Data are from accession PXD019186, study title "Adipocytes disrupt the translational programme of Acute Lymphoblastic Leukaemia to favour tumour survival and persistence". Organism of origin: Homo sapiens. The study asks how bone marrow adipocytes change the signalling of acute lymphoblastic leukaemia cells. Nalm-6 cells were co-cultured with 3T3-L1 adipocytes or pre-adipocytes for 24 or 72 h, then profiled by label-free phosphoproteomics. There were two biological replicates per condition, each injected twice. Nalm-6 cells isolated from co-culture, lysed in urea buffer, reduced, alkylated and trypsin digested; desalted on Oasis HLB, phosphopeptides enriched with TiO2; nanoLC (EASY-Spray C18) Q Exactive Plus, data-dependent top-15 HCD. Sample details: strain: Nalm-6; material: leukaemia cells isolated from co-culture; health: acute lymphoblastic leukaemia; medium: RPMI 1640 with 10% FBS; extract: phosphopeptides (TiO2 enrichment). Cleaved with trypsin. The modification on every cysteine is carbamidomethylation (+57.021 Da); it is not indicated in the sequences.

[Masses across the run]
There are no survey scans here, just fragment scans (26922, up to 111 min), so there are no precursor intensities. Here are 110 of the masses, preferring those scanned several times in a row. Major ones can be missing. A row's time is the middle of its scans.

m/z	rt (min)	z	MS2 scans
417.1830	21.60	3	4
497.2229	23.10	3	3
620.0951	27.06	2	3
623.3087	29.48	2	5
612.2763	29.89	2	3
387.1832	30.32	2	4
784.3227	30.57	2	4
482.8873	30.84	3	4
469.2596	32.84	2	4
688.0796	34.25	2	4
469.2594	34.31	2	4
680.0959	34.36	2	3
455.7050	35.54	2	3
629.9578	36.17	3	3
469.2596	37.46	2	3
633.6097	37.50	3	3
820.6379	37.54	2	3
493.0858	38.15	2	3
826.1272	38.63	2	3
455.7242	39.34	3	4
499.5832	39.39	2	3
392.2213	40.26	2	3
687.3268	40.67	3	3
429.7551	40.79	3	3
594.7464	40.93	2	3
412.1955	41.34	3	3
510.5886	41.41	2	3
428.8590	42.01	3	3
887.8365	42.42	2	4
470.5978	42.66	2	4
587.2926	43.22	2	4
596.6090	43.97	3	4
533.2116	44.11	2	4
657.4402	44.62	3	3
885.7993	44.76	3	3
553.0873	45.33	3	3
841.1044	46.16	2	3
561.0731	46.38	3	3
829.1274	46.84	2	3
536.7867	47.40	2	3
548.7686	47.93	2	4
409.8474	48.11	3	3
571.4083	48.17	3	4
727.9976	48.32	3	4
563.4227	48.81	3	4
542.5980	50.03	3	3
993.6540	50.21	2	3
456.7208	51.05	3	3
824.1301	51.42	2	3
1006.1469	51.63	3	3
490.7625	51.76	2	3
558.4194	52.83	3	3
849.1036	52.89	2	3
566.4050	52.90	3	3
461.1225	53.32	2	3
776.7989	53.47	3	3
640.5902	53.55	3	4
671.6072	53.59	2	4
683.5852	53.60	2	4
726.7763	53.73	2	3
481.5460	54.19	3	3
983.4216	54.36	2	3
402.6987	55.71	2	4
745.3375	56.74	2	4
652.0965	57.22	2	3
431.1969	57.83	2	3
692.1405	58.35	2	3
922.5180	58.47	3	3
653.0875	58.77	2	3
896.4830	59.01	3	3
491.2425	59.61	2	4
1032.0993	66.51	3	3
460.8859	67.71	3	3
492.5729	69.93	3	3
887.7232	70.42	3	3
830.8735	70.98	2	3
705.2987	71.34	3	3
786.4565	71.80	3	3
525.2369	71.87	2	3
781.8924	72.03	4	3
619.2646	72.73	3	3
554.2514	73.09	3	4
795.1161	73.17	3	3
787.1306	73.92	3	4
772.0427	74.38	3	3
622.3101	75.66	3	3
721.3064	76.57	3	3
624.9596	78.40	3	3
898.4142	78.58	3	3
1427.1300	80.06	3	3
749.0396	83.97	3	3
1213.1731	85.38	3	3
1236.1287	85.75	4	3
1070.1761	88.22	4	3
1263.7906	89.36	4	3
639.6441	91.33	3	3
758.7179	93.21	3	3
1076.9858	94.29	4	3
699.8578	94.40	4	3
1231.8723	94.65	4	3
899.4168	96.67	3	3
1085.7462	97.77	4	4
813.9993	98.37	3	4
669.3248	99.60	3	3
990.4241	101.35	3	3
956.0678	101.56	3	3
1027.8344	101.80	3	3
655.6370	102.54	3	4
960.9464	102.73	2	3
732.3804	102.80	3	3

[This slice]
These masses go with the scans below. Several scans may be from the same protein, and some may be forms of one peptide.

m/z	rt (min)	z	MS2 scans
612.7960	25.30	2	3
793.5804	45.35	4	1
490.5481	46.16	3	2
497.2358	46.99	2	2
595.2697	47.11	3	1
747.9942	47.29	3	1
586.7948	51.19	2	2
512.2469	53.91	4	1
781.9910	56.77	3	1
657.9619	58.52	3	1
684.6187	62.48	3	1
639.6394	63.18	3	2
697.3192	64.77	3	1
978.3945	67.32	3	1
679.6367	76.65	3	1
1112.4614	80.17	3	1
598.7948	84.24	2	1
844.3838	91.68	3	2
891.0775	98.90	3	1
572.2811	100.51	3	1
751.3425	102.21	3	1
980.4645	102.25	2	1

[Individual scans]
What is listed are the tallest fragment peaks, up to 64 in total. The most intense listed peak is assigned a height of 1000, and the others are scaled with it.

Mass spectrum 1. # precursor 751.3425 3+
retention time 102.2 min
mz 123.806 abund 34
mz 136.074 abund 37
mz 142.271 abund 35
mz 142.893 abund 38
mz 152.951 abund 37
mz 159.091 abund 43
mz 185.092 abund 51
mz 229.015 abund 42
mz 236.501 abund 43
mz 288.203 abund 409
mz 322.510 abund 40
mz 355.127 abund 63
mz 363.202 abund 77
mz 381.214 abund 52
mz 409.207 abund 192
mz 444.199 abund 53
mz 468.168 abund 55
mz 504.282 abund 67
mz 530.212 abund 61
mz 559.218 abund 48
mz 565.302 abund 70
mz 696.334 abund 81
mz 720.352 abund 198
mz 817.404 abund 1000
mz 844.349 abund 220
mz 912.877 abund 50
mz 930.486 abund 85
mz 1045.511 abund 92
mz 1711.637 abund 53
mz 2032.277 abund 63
Identified fragments: y2 +LR 288.203 | y4 +TD 504.282 | y6 +SE 720.352 | y7 +P 817.404 | y7++ 409.207 | y8 +L 930.486 | y9 +D 1045.511 | b4-H3PO4 381.214 | b6-H3PO4 565.302 | b7-H3PO4 696.334 | internal PS 185.092 | internal PSETD 530.212 | internal PSMQD 559.218
Leading candidate: LS(ph)PTPSMQDGLDLPSETDLR [uncertain] / LSPT(ph)PSMQDGLDLPSETDLR [outside chance] / LSPTPS(ph)MQDGLDLPSETDLR [outside chance]
The site of the modification is ambiguous.
Source protein: Cyclin-L1 (CCNL1, Q9UK58)

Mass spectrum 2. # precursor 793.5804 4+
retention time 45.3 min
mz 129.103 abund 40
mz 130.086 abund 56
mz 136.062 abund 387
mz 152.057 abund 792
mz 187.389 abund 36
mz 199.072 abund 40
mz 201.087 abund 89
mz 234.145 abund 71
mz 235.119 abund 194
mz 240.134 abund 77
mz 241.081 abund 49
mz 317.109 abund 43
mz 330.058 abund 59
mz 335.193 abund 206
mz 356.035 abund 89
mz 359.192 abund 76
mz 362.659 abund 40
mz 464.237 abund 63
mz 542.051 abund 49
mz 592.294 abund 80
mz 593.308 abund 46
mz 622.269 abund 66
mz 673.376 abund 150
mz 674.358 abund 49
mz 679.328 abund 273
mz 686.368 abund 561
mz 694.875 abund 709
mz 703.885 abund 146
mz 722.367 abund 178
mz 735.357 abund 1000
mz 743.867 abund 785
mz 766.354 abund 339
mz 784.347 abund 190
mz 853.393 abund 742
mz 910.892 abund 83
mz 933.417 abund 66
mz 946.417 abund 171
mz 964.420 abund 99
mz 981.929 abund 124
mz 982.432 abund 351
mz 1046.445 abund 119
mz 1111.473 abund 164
Identified fragments: y2 +SK 234.145 | y3 +T 335.193 | y4 +E 464.237 | y5 +Q 592.294 | y6 +S 679.328 | y7 +S 766.354 | y8 +S 853.393 | y9 +E 982.432 | y10 +E 1111.473 | b4 359.192 | b6 +PH 593.308 | y1-H2O 129.103 | y1-NH3 130.086 | y9-H2O 964.420 | b3-H2O 240.134 | b18-H3PO4++ 910.892 | b19-H3PO4++ 946.417 | b20-H3PO4++ 981.929
Leading candidate: GSLTPHPAACDKDGQT(ph)DSAAEESSSQETSK [uncertain] / GSLTPHPAACDKDGQTDS(ph)AAEESSSQETSK [outside chance] / GSLT(ph)PHPAACDKDGQTDSAAEESSSQETSK [outside chance]
The site of the modification is ambiguous.
Source protein: Peregrin (BRPF1, P55201)

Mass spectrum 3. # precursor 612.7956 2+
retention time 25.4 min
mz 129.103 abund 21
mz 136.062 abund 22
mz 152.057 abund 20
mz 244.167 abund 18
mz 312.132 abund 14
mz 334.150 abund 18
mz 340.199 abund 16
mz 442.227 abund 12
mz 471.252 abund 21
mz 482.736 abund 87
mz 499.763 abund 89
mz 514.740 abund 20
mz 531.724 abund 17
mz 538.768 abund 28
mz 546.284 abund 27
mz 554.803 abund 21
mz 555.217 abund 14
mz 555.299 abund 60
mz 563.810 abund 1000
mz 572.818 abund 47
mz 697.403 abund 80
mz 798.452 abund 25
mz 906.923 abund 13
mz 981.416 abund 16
Identified fragments: y2 +PK 244.167 | y6 697.403 | b8 981.416 | y1-H2O 129.103 | prec-H3PO4++ 563.810
Leading candidate: NGLY(ph)PKPMPK [uncertain]
Source protein: tRNA-uridine aminocarboxypropyltransferase 2 (DTWD2, Q8NBA8), if the peptide is right

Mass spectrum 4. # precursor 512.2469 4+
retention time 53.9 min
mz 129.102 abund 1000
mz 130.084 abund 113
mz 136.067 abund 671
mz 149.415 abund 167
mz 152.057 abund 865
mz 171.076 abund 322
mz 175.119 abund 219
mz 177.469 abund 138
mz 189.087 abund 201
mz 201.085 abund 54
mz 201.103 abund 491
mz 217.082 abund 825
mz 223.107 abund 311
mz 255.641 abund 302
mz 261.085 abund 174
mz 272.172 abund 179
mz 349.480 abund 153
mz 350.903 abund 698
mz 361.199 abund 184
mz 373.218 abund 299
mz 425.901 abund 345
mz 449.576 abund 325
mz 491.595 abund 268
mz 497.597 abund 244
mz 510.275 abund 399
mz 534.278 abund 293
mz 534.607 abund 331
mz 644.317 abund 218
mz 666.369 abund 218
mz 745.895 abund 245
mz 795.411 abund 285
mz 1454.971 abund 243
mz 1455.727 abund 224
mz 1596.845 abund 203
Identified fragments: y1 +R 175.119 | y2 +P 272.172 | y3 +T 373.218 | y4 +H 510.275 | y4++ 255.641 | y6 +GV 666.369 | y7 +E 795.411 | b2 +TD 217.082 | y15-H3PO4++ 745.895 | a2 189.087
Leading candidate: TDLQGSAS(ph)PSKVEGVHTPR [uncertain] / TDLQGS(ph)ASPSKVEGVHTPR [outside chance] / TDLQGSASPS(ph)KVEGVHTPR [outside chance]
The site of the modification is ambiguous.
Source protein: Phosphofurin acidic cluster sorting protein 1 (PACS1, Q6VY07)

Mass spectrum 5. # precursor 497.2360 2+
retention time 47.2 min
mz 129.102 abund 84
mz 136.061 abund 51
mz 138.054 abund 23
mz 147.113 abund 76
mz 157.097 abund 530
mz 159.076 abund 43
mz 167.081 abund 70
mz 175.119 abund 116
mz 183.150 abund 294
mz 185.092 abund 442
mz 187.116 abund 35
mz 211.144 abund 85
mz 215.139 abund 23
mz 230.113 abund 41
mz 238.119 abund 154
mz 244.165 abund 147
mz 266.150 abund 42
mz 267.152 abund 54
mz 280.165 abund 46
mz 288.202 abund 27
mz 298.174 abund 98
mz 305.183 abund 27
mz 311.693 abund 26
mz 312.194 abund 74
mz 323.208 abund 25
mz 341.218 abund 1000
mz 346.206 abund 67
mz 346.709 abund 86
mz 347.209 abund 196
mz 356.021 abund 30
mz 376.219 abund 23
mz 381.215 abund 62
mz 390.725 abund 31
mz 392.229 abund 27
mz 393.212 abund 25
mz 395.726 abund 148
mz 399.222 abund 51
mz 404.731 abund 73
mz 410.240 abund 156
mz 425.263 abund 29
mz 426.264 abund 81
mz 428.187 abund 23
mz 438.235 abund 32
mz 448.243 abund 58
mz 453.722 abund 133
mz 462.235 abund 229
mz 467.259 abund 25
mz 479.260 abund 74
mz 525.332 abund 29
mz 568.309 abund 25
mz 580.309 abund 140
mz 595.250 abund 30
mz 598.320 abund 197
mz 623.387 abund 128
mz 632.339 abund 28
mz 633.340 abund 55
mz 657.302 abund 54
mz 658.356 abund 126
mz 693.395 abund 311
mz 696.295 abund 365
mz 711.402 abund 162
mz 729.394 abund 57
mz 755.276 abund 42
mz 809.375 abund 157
Identified fragments: y1 +K 147.113 | y2 +P 244.165 | y3 +P 341.218 | y5 +SS(ph) 595.250 | y6 +T 696.295 | y7 +I 809.375 | y8++ +P 453.722 | b2 +SP 185.092 | b3 +I 298.174 | b4 +T 399.222 | y1-H2O 129.102 | y3-H2O 323.208 | y4-H3PO4 410.240 | y6-H3PO4 598.320 | y7-H3PO4 711.402 | y8-H3PO4++ 404.731 | b2-H2O 167.081 | b3-H2O 280.165 | b4-H2O 381.215 | a2 157.097 | prec-H3PO4++ 448.243 | internal PI-CO 183.150 | internal PI 211.144 | internal IT 215.139 | internal PIT 312.194
Leading candidate: SPITSS(ph)PPK [probable]
Source protein: Protein lin-52 homolog (LIN52, Q52LA3)

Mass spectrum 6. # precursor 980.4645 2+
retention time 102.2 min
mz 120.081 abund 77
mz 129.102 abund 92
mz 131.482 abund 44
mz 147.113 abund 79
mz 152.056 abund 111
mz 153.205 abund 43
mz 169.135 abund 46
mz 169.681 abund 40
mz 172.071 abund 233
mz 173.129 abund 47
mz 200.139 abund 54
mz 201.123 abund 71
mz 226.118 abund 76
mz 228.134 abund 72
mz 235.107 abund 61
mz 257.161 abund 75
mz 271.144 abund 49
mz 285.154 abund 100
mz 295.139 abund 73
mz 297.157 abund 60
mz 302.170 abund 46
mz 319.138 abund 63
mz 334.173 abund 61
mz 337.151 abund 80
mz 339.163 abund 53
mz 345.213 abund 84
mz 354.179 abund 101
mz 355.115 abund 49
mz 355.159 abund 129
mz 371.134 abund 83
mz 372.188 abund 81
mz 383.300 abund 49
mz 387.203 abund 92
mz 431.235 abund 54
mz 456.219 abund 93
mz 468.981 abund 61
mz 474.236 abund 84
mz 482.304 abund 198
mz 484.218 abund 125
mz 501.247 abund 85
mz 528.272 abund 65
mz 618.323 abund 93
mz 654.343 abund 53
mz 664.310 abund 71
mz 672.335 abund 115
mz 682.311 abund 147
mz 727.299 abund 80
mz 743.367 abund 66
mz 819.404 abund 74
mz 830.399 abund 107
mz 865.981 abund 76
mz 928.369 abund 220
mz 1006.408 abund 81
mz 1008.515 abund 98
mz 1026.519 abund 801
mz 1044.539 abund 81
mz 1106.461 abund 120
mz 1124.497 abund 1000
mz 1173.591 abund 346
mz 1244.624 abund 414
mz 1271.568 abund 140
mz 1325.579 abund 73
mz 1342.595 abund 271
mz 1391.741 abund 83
Identified fragments: y1 +K 147.113 | y3 +PT 345.213 | y6 +TNS(ph) 727.299 | y8 +SN 928.369 | y10 +PV 1124.497 | y11 +F 1271.568 | y12 +A 1342.595 | b2 +GN 172.071 | b3 +I 285.154 | b4 +S 372.188 | b6 +FV 618.323 | y1-H2O 129.102 | y5-H3PO4 528.272 | y7-H3PO4 743.367 | y8-H3PO4 830.399 | y10-H3PO4 1026.519 | y11-H3PO4 1173.591 | y12-H3PO4 1244.624 | y12-NH3 1325.579 | b4-H2O 354.179 | b4-NH3 355.159 | b5-H2O 501.247 | b7-NH3 672.335 | b8-NH3 819.404 | a3 257.161 | internal IS-CO 173.129 | internal NI-CO 200.139 | internal IS 201.123 | internal NI 228.134 | internal SF 235.107 | internal SFV 334.173 | imm F 120.081
Leading candidate: GNISFVAFPVSNTNS(ph)PTK [probable]
Source protein: Transcription factor Dp-2 (TFDP2, Q14188)

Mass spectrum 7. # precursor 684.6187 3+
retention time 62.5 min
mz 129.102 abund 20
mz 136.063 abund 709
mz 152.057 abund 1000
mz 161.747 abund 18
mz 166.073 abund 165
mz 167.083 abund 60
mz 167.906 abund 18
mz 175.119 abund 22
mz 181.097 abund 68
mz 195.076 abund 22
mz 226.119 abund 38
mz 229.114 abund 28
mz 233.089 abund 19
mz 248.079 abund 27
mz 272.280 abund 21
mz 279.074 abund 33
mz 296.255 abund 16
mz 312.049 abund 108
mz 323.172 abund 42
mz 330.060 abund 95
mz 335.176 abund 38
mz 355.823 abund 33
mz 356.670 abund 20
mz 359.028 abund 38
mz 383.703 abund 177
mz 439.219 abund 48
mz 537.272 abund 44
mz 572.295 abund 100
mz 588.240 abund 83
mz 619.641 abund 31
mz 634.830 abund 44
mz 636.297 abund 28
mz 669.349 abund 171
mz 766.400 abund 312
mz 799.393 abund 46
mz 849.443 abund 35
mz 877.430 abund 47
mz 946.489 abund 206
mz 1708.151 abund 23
Identified fragments: y1 +R 175.119 | y4 +PHY 572.295 | y5 +P 669.349 | y5++ 335.176 | y6 +P 766.400 | y6++ 383.703 | y7-H3PO4 849.443 | y8-H3PO4 946.489 | y11-H3PO4++ 634.830 | b2-H3PO4 233.089 | b6-H3PO4 588.240 | internal PPQ 323.172
Leading candidate: YS(ph)PSNGPPQPT(ph)PPPHYR [probable] / YSPS(ph)NGPPQPT(ph)PPPHYR [outside chance]
The site of the modification is ambiguous.
Source protein: Protein CBFA2T3 (CBFA2T3, O75081)

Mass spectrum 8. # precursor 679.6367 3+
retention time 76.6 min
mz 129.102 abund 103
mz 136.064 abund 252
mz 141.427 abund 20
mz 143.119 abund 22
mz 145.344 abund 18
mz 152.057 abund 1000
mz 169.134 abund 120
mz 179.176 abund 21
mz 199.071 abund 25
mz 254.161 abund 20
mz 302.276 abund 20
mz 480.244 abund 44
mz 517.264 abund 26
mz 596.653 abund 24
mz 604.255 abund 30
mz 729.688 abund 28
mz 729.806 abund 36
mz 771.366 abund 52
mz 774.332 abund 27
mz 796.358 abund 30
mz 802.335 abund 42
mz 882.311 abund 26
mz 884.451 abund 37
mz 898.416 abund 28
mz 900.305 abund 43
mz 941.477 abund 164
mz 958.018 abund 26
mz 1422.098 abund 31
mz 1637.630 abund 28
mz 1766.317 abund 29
Identified fragments: y4 480.244 | y6 +YQ 771.366 | y7 +I 884.451 | y8 +G 941.477 | y14++ 796.358 | b8 900.305 | y1-H2O 129.102 | b8-H3PO4 802.335 | b8-H2O 882.311
Leading candidate: RSDSAS(ph)SEPVGIYQGFEK [uncertain] / RSDSASS(ph)EPVGIYQGFEK [outside chance] / RSDS(ph)ASSEPVGIYQGFEK [outside chance] / RS(ph)DSASSEPVGIYQGFEK [outside chance]
The site of the modification is ambiguous.
Source protein: Protein kinase C delta type (PRKCD, Q05655)

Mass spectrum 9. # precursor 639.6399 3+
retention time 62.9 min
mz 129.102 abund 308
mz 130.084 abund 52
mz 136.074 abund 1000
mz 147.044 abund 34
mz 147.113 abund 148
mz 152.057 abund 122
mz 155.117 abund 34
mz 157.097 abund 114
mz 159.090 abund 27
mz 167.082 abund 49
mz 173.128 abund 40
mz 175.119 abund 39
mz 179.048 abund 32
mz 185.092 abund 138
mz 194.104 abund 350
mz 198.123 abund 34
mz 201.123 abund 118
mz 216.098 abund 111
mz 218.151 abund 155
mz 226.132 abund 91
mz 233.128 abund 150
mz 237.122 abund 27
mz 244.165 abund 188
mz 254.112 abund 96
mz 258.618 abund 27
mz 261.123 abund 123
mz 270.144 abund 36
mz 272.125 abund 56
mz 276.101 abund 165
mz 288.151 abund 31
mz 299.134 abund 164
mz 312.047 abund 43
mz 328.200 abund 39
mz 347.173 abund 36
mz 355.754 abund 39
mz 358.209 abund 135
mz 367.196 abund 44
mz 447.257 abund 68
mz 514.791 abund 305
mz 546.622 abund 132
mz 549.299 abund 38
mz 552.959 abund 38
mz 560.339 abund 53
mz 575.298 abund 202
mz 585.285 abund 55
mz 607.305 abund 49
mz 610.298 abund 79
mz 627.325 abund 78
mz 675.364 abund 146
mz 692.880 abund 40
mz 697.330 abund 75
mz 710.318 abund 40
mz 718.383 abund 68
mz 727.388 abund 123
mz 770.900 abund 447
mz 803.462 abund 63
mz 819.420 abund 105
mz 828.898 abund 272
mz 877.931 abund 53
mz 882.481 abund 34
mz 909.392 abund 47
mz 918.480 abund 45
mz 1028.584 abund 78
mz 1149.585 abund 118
Identified fragments: y1 +K 147.113 | y2 +A 218.151 | y4 +TQ 447.257 | y5 +L 560.339 | y6 +D 675.364 | y7 +K 803.462 | y9 +PQ 1028.584 | y9++ 514.791 | y15++ 828.898 | y16+++ +P 585.285 | b2 +YP 261.123 | y1-H2O 129.102 | y2-NH3 201.123 | y3-H2O 328.200 | y10-H3PO4++ 549.299 | y13-H3PO4++ 692.880 | a2 233.128 | internal PSS-H2O 254.112 | internal PSS 272.125 | imm Y 136.074
Leading candidate: YPSSISSS(ph)PQKDLTQAK [probable]
Source protein: Ubiquitin-associated protein 2-like (UBAP2L, Q14157)

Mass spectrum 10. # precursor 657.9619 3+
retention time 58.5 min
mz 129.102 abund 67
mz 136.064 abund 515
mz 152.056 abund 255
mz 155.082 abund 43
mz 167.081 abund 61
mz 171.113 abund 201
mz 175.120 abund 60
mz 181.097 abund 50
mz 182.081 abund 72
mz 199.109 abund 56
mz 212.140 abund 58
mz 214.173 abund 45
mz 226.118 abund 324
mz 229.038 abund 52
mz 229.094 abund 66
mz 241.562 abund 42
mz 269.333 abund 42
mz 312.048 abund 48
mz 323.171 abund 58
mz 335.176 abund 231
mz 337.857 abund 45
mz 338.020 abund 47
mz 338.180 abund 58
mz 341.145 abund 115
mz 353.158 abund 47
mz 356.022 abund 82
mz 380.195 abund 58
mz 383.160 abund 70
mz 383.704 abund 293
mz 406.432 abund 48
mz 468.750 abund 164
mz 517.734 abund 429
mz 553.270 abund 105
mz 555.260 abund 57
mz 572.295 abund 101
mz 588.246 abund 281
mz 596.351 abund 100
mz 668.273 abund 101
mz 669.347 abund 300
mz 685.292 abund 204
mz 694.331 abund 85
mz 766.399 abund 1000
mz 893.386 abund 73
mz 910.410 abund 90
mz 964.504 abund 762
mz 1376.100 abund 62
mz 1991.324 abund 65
Compared with scan 7, the neutral mass is about 79.97 Da lighter. Shared peaks include scan 7's y1, y4, y5, y5++, y6 and y6++.
Identified fragments: y1 +R 175.120 | y2 +Y 338.180 | y4 +PH 572.295 | y5 +P 669.347 | y5++ 335.176 | y6 +P 766.399 | y6++ 383.704 | y8 +PT 964.504 | y4-NH3 555.260 | b6-H3PO4 588.246 | b7-H3PO4 685.292 | b9-H3PO4 910.410 | internal GP 155.082 | internal PT-CO 171.113 | internal PT-H2O 181.097 | internal PT 199.109 | internal PQ 226.118 | internal PPQ 323.171 | internal GPPQ 380.195
Leading candidate: YS(ph)PSNGPPQPTPPPHYR [favoured] / YSPS(ph)NGPPQPTPPPHYR [outside chance]
The site of the modification is ambiguous.
Source protein: Protein CBFA2T3 (CBFA2T3, O75081)

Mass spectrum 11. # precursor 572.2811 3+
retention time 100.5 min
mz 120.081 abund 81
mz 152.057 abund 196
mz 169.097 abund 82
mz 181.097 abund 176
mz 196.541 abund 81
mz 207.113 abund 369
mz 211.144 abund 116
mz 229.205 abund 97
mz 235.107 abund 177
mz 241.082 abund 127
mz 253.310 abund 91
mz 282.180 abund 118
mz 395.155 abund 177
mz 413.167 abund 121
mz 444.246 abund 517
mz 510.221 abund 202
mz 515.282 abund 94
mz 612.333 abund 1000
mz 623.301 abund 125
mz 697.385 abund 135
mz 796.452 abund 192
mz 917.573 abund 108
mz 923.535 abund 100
Identified fragments: y4 444.246 | y5 +A 515.282 | y6 +P 612.333 | y9 +PTI 923.535 | b2-H3PO4 241.082 | b4-H3PO4 413.167 | b5-H3PO4 510.221 | b6-H3PO4 623.301 | internal AP 169.097 | internal PL 211.144 | internal APL 282.180
Leading candidate: (ac)-S(ph)ETAPLAPTIPAPAEK [probable] / (ac)-SET(ph)APLAPTIPAPAEK [outside chance]
The site of the modification is ambiguous.
Source protein: Histone H1.3 (H1-3, P16402)

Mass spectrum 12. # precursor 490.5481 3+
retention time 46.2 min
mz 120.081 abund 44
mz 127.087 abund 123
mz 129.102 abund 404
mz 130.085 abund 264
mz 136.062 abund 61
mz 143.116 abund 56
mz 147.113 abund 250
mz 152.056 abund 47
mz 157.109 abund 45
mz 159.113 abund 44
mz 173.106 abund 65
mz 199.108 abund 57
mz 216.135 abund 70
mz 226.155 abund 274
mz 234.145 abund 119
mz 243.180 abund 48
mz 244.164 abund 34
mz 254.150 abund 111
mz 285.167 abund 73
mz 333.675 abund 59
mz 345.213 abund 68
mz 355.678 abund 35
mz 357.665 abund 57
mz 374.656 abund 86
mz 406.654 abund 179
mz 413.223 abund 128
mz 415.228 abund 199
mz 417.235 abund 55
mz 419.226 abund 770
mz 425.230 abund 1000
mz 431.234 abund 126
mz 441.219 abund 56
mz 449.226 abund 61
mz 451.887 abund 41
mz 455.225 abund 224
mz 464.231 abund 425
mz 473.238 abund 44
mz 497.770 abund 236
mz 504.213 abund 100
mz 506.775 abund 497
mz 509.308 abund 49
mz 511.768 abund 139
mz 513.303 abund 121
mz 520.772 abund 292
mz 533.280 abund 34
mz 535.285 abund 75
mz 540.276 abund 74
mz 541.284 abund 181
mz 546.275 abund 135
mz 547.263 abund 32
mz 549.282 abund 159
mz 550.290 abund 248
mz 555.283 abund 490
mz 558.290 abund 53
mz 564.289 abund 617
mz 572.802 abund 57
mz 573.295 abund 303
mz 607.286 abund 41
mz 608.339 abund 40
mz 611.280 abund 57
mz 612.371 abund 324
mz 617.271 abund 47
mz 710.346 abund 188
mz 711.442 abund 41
Identified fragments: y1 +K 147.113 | y2 +S 234.145 | y5 +FNL 608.339 | b2 +RQ 285.167 | y1-H2O 129.102 | y1-NH3 130.085 | y2-H2O 216.135 | y7-H3PO4++ 417.235 | b4-H3PO4 441.219 | imm F 120.081
Leading candidate: RQSS(ph)S(ph)RFNLSK [uncertain] / RQS(ph)SS(ph)RFNLSK [outside chance] / RQSS(ph)SRFNLS(ph)K [outside chance]
The site of the modification is ambiguous.
Source protein: Serine/threonine-protein phosphatase 2A 56 kDa regulatory subunit delta isoform (PPP2R5D, Q14738), if the peptide is right

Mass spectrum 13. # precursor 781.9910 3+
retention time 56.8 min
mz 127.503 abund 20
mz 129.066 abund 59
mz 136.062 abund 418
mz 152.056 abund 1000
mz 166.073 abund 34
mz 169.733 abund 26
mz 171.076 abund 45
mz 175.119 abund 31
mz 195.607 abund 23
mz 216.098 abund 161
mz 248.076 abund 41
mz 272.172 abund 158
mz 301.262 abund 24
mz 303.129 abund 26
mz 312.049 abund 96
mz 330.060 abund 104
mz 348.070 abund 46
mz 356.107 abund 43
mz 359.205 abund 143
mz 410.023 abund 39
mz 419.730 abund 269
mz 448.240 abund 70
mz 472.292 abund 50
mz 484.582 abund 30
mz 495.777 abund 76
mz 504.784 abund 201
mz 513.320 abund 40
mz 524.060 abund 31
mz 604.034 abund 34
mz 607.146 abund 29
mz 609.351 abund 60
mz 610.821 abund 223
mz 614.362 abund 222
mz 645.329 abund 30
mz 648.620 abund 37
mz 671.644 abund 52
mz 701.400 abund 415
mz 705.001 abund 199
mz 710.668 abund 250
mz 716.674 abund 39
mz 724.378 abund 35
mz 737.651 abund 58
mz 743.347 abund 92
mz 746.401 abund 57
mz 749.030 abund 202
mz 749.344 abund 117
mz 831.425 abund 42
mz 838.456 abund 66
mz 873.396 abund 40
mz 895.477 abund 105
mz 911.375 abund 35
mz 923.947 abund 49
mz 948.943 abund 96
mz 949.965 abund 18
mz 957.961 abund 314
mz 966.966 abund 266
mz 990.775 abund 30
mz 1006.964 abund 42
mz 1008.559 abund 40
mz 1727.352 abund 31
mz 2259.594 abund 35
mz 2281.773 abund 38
Identified fragments: y1 +R 175.119 | y2 +P 272.172 | y4 +QI 513.320 | y5 +T 614.362 | y6 +S 701.400 | y7 +H 838.456 | y7++ 419.730 | y8 +G 895.477 | y8++ 448.240 | y9 +L 1008.559 | y9++ 504.784 | y11++ +PD 610.821 | b2 +TN 216.098 | b3 +S 303.129 | y9-H2O++ 495.777 | y12-H3PO4++ 645.329 | y15-H3PO4++ 831.425 | prec-H3PO4+++ 749.344
Leading candidate: TNSS(ph)DSERS(ph)PDLGHSTQIPR [probable] / TNS(ph)SDSERS(ph)PDLGHSTQIPR [outside chance]
The site of the modification is ambiguous.
Source protein: Phosphofurin acidic cluster sorting protein 1 (PACS1, Q6VY07)

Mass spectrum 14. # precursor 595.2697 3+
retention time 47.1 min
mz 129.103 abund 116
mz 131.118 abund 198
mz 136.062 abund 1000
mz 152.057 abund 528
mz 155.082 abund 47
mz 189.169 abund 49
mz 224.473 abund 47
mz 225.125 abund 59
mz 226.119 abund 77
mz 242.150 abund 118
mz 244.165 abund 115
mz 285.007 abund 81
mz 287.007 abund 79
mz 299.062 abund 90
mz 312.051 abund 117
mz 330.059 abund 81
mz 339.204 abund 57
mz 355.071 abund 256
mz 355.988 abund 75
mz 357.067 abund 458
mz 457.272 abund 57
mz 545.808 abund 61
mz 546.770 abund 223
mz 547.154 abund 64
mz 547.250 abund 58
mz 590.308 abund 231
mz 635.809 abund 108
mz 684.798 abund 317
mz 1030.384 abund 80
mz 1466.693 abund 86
Identified fragments: y2 +PK 244.165 | y8 1030.384 | y12++ 684.798 | b2 +IQ 242.150 | y1-H2O 129.103 | y12-H3PO4++ 635.809 | b2-NH3 225.125
Leading candidate: IQSSPGALSEDKCS(ph)PK [favoured] / IQSSPGALS(ph)EDKCSPK [outside chance]
The site of the modification is ambiguous.
Source protein: Kinesin-like protein KIF24 (KIF24, Q5T7B8)

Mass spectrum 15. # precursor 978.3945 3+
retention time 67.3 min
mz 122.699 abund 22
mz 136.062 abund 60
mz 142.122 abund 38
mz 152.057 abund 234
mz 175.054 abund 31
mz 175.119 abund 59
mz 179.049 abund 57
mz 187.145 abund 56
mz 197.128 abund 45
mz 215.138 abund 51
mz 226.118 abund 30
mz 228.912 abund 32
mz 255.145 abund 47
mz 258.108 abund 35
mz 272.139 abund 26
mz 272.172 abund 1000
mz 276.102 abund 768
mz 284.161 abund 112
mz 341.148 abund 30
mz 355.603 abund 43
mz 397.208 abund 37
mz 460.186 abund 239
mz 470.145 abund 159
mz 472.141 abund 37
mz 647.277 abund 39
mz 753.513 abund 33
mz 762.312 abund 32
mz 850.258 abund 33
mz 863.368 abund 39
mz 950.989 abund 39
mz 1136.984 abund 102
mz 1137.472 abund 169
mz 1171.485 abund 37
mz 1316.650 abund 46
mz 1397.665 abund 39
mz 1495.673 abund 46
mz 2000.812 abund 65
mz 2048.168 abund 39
Identified fragments: y1 +R 175.119 | y2 +P 272.172 | y5 +MED 647.277 | y6 +D 762.312 | y7 +T 863.368 | b2 +LT 215.138 | y2-NH3 255.145 | y20-H3PO4++ 1136.984 | b2-H2O 197.128 | b3-H2O 284.161 | a2 187.145 | internal PGLE 397.208
Leading candidate: LTSCTPGLEDEKEAS(ph)ENETDMEDPR [favoured] / LTSCT(ph)PGLEDEKEASENETDMEDPR [outside chance] / LTSCTPGLEDEKEASENET(ph)DMEDPR [outside chance]
The site of the modification is ambiguous.
Source protein: Nesprin-2 (SYNE2, Q8WXH0)

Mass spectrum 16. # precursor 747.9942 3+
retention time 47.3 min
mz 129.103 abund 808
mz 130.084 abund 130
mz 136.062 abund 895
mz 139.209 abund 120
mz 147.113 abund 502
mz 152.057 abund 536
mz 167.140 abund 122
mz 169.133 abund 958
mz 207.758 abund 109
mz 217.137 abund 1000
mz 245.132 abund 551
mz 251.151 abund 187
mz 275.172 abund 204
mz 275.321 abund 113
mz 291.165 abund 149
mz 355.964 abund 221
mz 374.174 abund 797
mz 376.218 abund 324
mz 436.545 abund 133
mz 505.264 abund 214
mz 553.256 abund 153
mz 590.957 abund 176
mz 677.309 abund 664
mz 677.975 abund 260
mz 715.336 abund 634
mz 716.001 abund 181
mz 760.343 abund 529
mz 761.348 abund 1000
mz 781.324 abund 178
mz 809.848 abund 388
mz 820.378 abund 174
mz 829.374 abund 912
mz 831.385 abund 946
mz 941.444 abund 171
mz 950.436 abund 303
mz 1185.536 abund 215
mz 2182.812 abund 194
Identified fragments: y1 +K 147.113 | y3 +GA 275.172 | y4 +T 376.218 | y5 +E 505.264 | y7 +GD 677.309 | y16++ 781.324 | b2 +LM 245.132 | b3 +E 374.174 | b12 1185.536 | y1-H2O 129.103 | y8-H3PO4 760.343 | y9-H3PO4 831.385 | y18-H3PO4++ 829.374 | y20-H3PO4++ 950.436 | b17-H3PO4++ 820.378 | a2 217.137 | prec-H3PO4+++ 715.336 | internal LH 251.151
Leading candidate: LMELHGEGSSSGKAT(ph)GDETGAK [probable]
Source protein: Small ribosomal subunit protein eS1 (RPS3A, P61247)

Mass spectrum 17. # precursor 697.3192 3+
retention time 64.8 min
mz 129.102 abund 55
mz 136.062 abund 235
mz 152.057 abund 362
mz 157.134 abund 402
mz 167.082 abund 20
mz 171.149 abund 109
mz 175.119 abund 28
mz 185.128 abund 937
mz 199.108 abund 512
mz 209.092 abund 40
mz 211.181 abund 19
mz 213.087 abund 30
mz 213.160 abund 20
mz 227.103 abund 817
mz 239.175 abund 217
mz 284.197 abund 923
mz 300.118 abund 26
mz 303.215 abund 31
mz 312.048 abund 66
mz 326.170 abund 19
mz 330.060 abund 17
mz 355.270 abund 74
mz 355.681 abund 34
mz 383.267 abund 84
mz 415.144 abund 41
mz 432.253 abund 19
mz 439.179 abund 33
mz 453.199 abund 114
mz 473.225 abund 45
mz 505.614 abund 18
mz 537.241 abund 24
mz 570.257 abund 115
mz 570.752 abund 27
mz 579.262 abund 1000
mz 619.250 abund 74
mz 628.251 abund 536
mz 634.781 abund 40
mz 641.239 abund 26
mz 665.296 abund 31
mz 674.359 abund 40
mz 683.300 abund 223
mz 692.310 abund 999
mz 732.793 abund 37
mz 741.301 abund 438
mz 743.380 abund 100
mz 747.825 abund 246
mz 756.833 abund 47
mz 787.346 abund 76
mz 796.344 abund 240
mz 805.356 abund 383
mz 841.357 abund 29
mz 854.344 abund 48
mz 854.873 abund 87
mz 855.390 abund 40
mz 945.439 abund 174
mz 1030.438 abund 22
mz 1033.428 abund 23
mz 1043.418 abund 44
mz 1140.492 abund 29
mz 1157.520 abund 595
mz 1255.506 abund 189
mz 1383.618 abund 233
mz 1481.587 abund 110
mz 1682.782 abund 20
Identified fragments: y2 +RK 303.215 | y3 +E 432.253 | y5 +NQ 674.359 | y6 +S(ph) 841.357 | y8 +SD 1043.418 | y10 +PD 1255.506 | y10++ 628.251 | y12 +PE 1481.587 | y12++ 741.301 | y14++ +PE 854.344 | b2 +AL 185.128 | b3 +V 284.197 | b4 +V 383.267 | y1-H2O 129.102 | y6-H3PO4 743.380 | y8-H3PO4 945.439 | y8-H3PO4++ 473.225 | y10-H3PO4 1157.520 | y10-H3PO4++ 579.262 | y10-H2O++ 619.250 | y12-H3PO4 1383.618 | y12-H3PO4++ 692.310 | y12-NH3++ 732.793 | y13-H3PO4++ 756.833 | y14-H3PO4++ 805.356 | a2 157.134 | a4 355.270 | internal PE-CO 199.108 | internal PE-H2O 209.092 | internal PD 213.087 | internal LV 213.160 | internal PE 227.103 | internal PDS 300.118 | internal VPE 326.170 | internal PDSD 415.144 | internal PEPD 439.179 | internal PEPE 453.199 | internal PEPDSD 641.239
Leading candidate: ALVVPEPEPDSDS(ph)NQERK [secure]
Source protein: E3 ubiquitin-protein ligase BRE1A (RNF20, Q5VTR2)

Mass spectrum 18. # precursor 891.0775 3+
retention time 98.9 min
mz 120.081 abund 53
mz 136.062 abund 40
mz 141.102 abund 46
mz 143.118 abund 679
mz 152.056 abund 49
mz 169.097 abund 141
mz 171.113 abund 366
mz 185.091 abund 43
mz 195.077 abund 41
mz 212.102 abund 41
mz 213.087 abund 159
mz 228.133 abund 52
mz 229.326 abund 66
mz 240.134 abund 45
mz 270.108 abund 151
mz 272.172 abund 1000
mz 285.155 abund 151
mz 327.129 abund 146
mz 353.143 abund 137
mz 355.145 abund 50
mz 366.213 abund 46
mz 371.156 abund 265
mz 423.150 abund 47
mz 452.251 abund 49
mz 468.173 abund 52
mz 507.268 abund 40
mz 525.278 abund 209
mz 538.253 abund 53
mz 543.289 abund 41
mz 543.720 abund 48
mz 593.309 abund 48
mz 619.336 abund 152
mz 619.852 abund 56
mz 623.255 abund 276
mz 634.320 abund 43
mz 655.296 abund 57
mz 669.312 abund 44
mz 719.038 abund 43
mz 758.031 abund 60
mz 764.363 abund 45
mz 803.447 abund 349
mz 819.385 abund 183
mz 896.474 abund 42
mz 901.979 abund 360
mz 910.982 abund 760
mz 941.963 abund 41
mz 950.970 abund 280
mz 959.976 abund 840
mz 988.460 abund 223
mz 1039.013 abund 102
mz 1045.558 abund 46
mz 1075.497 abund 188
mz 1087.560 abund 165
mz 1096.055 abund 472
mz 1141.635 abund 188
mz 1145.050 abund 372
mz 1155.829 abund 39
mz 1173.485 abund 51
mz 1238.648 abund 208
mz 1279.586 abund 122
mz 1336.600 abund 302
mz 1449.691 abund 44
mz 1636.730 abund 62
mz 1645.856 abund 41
Identified fragments: y2 +PR 272.172 | y5 +PSS(ph) 623.255 | y9++ 543.720 | b2 +GL 171.113 | b3 +N 285.155 | y5-H3PO4 525.278 | y9-H3PO4 988.460 | y10-H3PO4 1075.497 | y10-H3PO4++ 538.253 | y12-H3PO4 1279.586 | y13-H3PO4 1336.600 | y14-H3PO4 1449.691 | y16-H3PO4++ 819.385 | y19-H3PO4++ 959.976 | y21-H3PO4++ 1039.013 | y23-H3PO4++ 1145.050 | a2 143.118 | internal PA-CO 141.102 | internal PA 169.097 | internal SP 185.091 | internal NP 212.102 | internal PD 213.087 | internal LN 228.133 | internal PDG 270.108 | internal NPD 327.129 | internal PDGT 371.156 | imm F 120.081
Leading candidate: GLNPDGTPALSTLGGFSPAS(ph)KPSS(ph)PR [favoured] / GLNPDGTPALSTLGGFSPAS(ph)KPS(ph)SPR [outside chance]
The site of the modification is ambiguous.
Source protein: Cyclin-L1 (CCNL1, Q9UK58)

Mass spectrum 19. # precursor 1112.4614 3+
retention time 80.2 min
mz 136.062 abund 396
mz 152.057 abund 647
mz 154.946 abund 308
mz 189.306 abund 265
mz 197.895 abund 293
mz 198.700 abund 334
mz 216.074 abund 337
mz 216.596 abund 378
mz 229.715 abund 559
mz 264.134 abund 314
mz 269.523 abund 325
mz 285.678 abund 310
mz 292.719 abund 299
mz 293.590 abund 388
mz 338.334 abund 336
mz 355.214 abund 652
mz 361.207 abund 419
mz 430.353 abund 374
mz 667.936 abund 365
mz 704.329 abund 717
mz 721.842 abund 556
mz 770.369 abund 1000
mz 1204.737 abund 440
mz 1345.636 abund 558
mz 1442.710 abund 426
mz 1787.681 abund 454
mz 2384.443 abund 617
Identified fragments: y3 +VDK 361.207 | y6 +PMD 704.329 | y12 1345.636 | y13 +P 1442.710 | y13++ 721.842 | y14++ +P 770.369
Leading candidate: TEQDPNCSEPDAEGVS(ph)PPPVESQTPMDVDK [outside chance] / TEQDPNCS(ph)EPDAEGVSPPPVESQTPMDVDK [outside chance] / T(ph)EQDPNCSEPDAEGVSPPPVESQTPMDVDK [outside chance]
The site of the modification is ambiguous.
Source protein: Homeobox protein PKNOX1 (PKNOX1, P55347), if the peptide is right

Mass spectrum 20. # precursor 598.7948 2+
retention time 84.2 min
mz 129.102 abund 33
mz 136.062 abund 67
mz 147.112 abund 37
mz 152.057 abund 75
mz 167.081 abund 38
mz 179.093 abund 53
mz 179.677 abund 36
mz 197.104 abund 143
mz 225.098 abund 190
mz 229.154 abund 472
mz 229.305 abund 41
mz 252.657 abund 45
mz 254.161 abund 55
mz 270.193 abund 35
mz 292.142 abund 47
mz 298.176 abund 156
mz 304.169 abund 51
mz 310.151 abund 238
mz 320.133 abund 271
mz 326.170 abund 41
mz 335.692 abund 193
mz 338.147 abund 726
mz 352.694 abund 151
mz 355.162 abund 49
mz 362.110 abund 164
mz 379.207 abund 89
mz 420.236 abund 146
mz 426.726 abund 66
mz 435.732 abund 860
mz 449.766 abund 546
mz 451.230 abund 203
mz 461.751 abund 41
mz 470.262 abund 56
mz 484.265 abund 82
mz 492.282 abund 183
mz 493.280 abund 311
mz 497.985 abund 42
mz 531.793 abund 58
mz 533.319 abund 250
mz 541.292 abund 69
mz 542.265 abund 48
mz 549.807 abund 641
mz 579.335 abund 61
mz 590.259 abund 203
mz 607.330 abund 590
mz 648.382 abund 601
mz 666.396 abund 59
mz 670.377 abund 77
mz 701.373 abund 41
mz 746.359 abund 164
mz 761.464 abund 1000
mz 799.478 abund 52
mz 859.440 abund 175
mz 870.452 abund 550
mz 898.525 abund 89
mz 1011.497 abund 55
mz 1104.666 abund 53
Identified fragments: nothing assigned
Leading candidate: unidentified

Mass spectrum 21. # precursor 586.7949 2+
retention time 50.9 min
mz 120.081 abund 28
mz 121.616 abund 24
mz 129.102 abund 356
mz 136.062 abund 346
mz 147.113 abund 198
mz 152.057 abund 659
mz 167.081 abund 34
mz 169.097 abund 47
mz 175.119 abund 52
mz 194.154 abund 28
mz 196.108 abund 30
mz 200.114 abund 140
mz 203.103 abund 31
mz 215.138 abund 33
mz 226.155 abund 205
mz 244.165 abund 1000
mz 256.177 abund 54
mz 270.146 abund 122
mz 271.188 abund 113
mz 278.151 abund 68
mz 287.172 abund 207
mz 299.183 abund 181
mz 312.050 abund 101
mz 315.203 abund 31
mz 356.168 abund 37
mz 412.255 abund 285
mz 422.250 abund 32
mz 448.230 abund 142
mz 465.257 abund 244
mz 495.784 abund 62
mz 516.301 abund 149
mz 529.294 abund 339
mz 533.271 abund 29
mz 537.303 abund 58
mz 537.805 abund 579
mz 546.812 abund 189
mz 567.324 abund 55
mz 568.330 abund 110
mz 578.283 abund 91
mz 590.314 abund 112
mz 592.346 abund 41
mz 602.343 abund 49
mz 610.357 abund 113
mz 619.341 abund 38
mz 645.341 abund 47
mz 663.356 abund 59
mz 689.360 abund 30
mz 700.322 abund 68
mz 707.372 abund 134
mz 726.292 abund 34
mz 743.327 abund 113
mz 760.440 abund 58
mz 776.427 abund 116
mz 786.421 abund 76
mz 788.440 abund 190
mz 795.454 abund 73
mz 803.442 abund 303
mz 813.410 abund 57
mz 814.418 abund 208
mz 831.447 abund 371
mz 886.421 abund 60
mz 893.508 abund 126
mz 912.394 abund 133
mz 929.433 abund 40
Identified fragments: nothing assigned
Leading candidate: none found

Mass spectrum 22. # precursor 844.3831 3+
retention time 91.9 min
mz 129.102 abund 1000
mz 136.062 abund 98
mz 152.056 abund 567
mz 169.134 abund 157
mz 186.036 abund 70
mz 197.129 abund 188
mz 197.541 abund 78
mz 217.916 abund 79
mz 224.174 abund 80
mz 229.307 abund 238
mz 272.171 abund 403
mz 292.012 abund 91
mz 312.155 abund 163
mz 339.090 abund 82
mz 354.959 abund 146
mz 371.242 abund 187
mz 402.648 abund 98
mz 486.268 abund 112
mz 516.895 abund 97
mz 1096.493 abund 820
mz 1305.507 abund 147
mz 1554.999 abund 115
Identified fragments: y2 +PR 272.171 | y3 +V 371.242 | y4 +D 486.268 | y11-H3PO4 1305.507 | y19-H3PO4++ 1096.493 | b2-H2O 224.174 | internal PVD 312.155
Leading candidate: KLPVDSVFNKFEDEDS(ph)DDVPR [favoured] / KLPVDS(ph)VFNKFEDEDSDDVPR [outside chance]
The site of the modification is ambiguous.
Source protein: RNA-binding protein 25 (RBM25, P49756)

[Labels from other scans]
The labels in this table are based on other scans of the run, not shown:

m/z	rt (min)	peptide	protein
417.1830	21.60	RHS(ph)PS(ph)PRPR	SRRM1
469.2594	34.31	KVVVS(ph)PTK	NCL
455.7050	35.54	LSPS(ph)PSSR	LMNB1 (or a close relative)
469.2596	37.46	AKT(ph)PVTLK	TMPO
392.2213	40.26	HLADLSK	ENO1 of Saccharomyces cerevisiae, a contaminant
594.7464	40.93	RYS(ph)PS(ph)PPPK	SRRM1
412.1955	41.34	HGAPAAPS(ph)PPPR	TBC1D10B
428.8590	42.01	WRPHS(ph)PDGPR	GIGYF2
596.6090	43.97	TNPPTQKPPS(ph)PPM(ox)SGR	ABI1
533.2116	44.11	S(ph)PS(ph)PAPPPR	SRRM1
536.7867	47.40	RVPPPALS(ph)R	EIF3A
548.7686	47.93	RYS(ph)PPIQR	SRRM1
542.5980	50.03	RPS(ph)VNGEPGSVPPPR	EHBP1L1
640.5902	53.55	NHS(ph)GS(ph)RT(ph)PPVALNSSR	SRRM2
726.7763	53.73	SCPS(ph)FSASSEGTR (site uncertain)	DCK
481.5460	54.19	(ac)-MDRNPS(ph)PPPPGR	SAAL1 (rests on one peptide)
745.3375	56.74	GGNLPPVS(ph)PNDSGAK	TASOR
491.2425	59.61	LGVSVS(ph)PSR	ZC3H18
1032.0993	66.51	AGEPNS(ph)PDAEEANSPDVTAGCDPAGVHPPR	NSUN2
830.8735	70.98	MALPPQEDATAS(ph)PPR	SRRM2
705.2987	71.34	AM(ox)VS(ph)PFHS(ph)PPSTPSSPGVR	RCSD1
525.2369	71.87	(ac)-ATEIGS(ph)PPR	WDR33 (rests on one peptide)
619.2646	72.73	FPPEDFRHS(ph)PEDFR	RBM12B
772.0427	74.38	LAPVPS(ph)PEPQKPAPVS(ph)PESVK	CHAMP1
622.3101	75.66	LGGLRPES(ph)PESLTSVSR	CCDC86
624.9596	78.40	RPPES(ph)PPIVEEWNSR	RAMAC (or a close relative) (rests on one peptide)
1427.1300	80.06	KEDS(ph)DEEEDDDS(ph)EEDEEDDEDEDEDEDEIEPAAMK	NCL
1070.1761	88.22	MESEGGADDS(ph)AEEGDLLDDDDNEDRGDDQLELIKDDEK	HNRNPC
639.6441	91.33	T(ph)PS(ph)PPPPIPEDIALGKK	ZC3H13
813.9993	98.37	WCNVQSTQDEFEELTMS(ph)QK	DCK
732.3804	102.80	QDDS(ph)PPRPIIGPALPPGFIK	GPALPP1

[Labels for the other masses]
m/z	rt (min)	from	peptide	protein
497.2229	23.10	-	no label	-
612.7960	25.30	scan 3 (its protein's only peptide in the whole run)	NGLY(ph)PKPMPK (uncertain)	DTWD2, if the peptide is right (rests on one peptide)
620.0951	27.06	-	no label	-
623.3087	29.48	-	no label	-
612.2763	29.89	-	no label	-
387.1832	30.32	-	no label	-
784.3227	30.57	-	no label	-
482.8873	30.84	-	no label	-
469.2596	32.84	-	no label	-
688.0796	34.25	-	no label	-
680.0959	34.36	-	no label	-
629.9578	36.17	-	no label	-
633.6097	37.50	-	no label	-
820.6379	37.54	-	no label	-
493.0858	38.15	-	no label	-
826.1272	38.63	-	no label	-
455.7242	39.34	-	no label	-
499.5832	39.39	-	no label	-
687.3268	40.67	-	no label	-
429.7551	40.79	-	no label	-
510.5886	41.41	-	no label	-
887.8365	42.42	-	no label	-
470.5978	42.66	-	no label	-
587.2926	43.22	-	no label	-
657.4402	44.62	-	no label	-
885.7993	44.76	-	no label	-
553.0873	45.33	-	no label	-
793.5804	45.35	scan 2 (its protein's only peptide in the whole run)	GSLTPHPAACDKDGQT(ph)DSAAEESSSQETSK (site uncertain)	BRPF1 (rests on one peptide)
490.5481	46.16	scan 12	RQSS(ph)S(ph)RFNLSK (uncertain)	PPP2R5D, if the peptide is right
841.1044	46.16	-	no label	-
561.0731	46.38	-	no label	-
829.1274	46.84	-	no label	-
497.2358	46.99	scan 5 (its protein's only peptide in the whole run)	SPITSS(ph)PPK	LIN52 (rests on one peptide)
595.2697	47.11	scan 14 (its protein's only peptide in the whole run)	IQSSPGALSEDKCS(ph)PK (site uncertain)	KIF24 (rests on one peptide)
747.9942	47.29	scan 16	LMELHGEGSSSGKAT(ph)GDETGAK	RPS3A
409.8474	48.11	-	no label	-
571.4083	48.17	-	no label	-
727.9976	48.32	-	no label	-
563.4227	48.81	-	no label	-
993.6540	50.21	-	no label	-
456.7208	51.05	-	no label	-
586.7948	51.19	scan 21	no label	-
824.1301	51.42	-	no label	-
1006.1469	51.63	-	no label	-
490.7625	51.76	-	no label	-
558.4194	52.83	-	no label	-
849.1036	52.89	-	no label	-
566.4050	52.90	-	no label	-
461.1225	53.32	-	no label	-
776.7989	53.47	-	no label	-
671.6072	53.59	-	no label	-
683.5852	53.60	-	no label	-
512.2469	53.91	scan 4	TDLQGSAS(ph)PSKVEGVHTPR (site uncertain)	PACS1
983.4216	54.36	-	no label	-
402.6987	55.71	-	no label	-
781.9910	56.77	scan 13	TNSS(ph)DSERS(ph)PDLGHSTQIPR (site uncertain)	PACS1
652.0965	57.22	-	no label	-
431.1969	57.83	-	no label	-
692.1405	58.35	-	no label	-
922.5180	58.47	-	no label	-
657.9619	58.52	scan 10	YS(ph)PSNGPPQPTPPPHYR (site uncertain)	CBFA2T3
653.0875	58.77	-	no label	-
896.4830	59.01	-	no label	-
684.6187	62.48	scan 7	YS(ph)PSNGPPQPT(ph)PPPHYR (site uncertain)	CBFA2T3
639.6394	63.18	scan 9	YPSSISSS(ph)PQKDLTQAK	UBAP2L
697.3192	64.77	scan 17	ALVVPEPEPDSDS(ph)NQERK	RNF20
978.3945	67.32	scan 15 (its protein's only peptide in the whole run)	LTSCTPGLEDEKEAS(ph)ENETDMEDPR (site uncertain)	SYNE2 (rests on one peptide)
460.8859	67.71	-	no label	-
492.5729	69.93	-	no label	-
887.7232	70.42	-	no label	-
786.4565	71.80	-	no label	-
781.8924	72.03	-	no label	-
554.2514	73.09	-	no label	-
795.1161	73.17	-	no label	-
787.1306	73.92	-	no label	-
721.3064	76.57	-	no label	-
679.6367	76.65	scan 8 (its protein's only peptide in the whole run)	RSDSAS(ph)SEPVGIYQGFEK (site uncertain)	PRKCD (rests on one peptide)
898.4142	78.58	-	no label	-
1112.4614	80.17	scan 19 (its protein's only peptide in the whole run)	TEQDPNCSEPDAEGVS(ph)PPPVESQTPMDVDK (only a guess)	PKNOX1, if the peptide is right (rests on one peptide)
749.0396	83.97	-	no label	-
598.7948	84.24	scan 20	no label	-
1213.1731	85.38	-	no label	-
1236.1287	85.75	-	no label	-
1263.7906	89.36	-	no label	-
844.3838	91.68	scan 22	KLPVDSVFNKFEDEDS(ph)DDVPR (site uncertain)	RBM25
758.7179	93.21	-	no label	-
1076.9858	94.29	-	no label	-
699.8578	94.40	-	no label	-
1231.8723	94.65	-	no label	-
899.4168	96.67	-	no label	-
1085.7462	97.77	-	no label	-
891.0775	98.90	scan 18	GLNPDGTPALSTLGGFSPAS(ph)KPSS(ph)PR (site uncertain)	CCNL1
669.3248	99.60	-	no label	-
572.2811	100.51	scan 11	(ac)-S(ph)ETAPLAPTIPAPAEK (site uncertain)	H1-3
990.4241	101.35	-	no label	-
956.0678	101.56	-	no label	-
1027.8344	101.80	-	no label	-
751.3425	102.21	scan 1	LS(ph)PTPSMQDGLDLPSETDLR (site uncertain)	CCNL1
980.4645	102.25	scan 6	GNISFVAFPVSNTNS(ph)PTK	TFDP2
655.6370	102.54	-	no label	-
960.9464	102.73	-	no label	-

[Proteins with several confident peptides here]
- Scans 1 and 18: 2 peptides of Cyclin-L1 (CCNL1, Q9UK58). These scans cover residues 64-83 and 319-344 of its 526 residues.
- Scans 4 and 13: 2 peptides of Phosphofurin acidic cluster sorting protein 1 (PACS1, Q6VY07). These scans cover residues 488-506 and 526-545 of its 963 residues.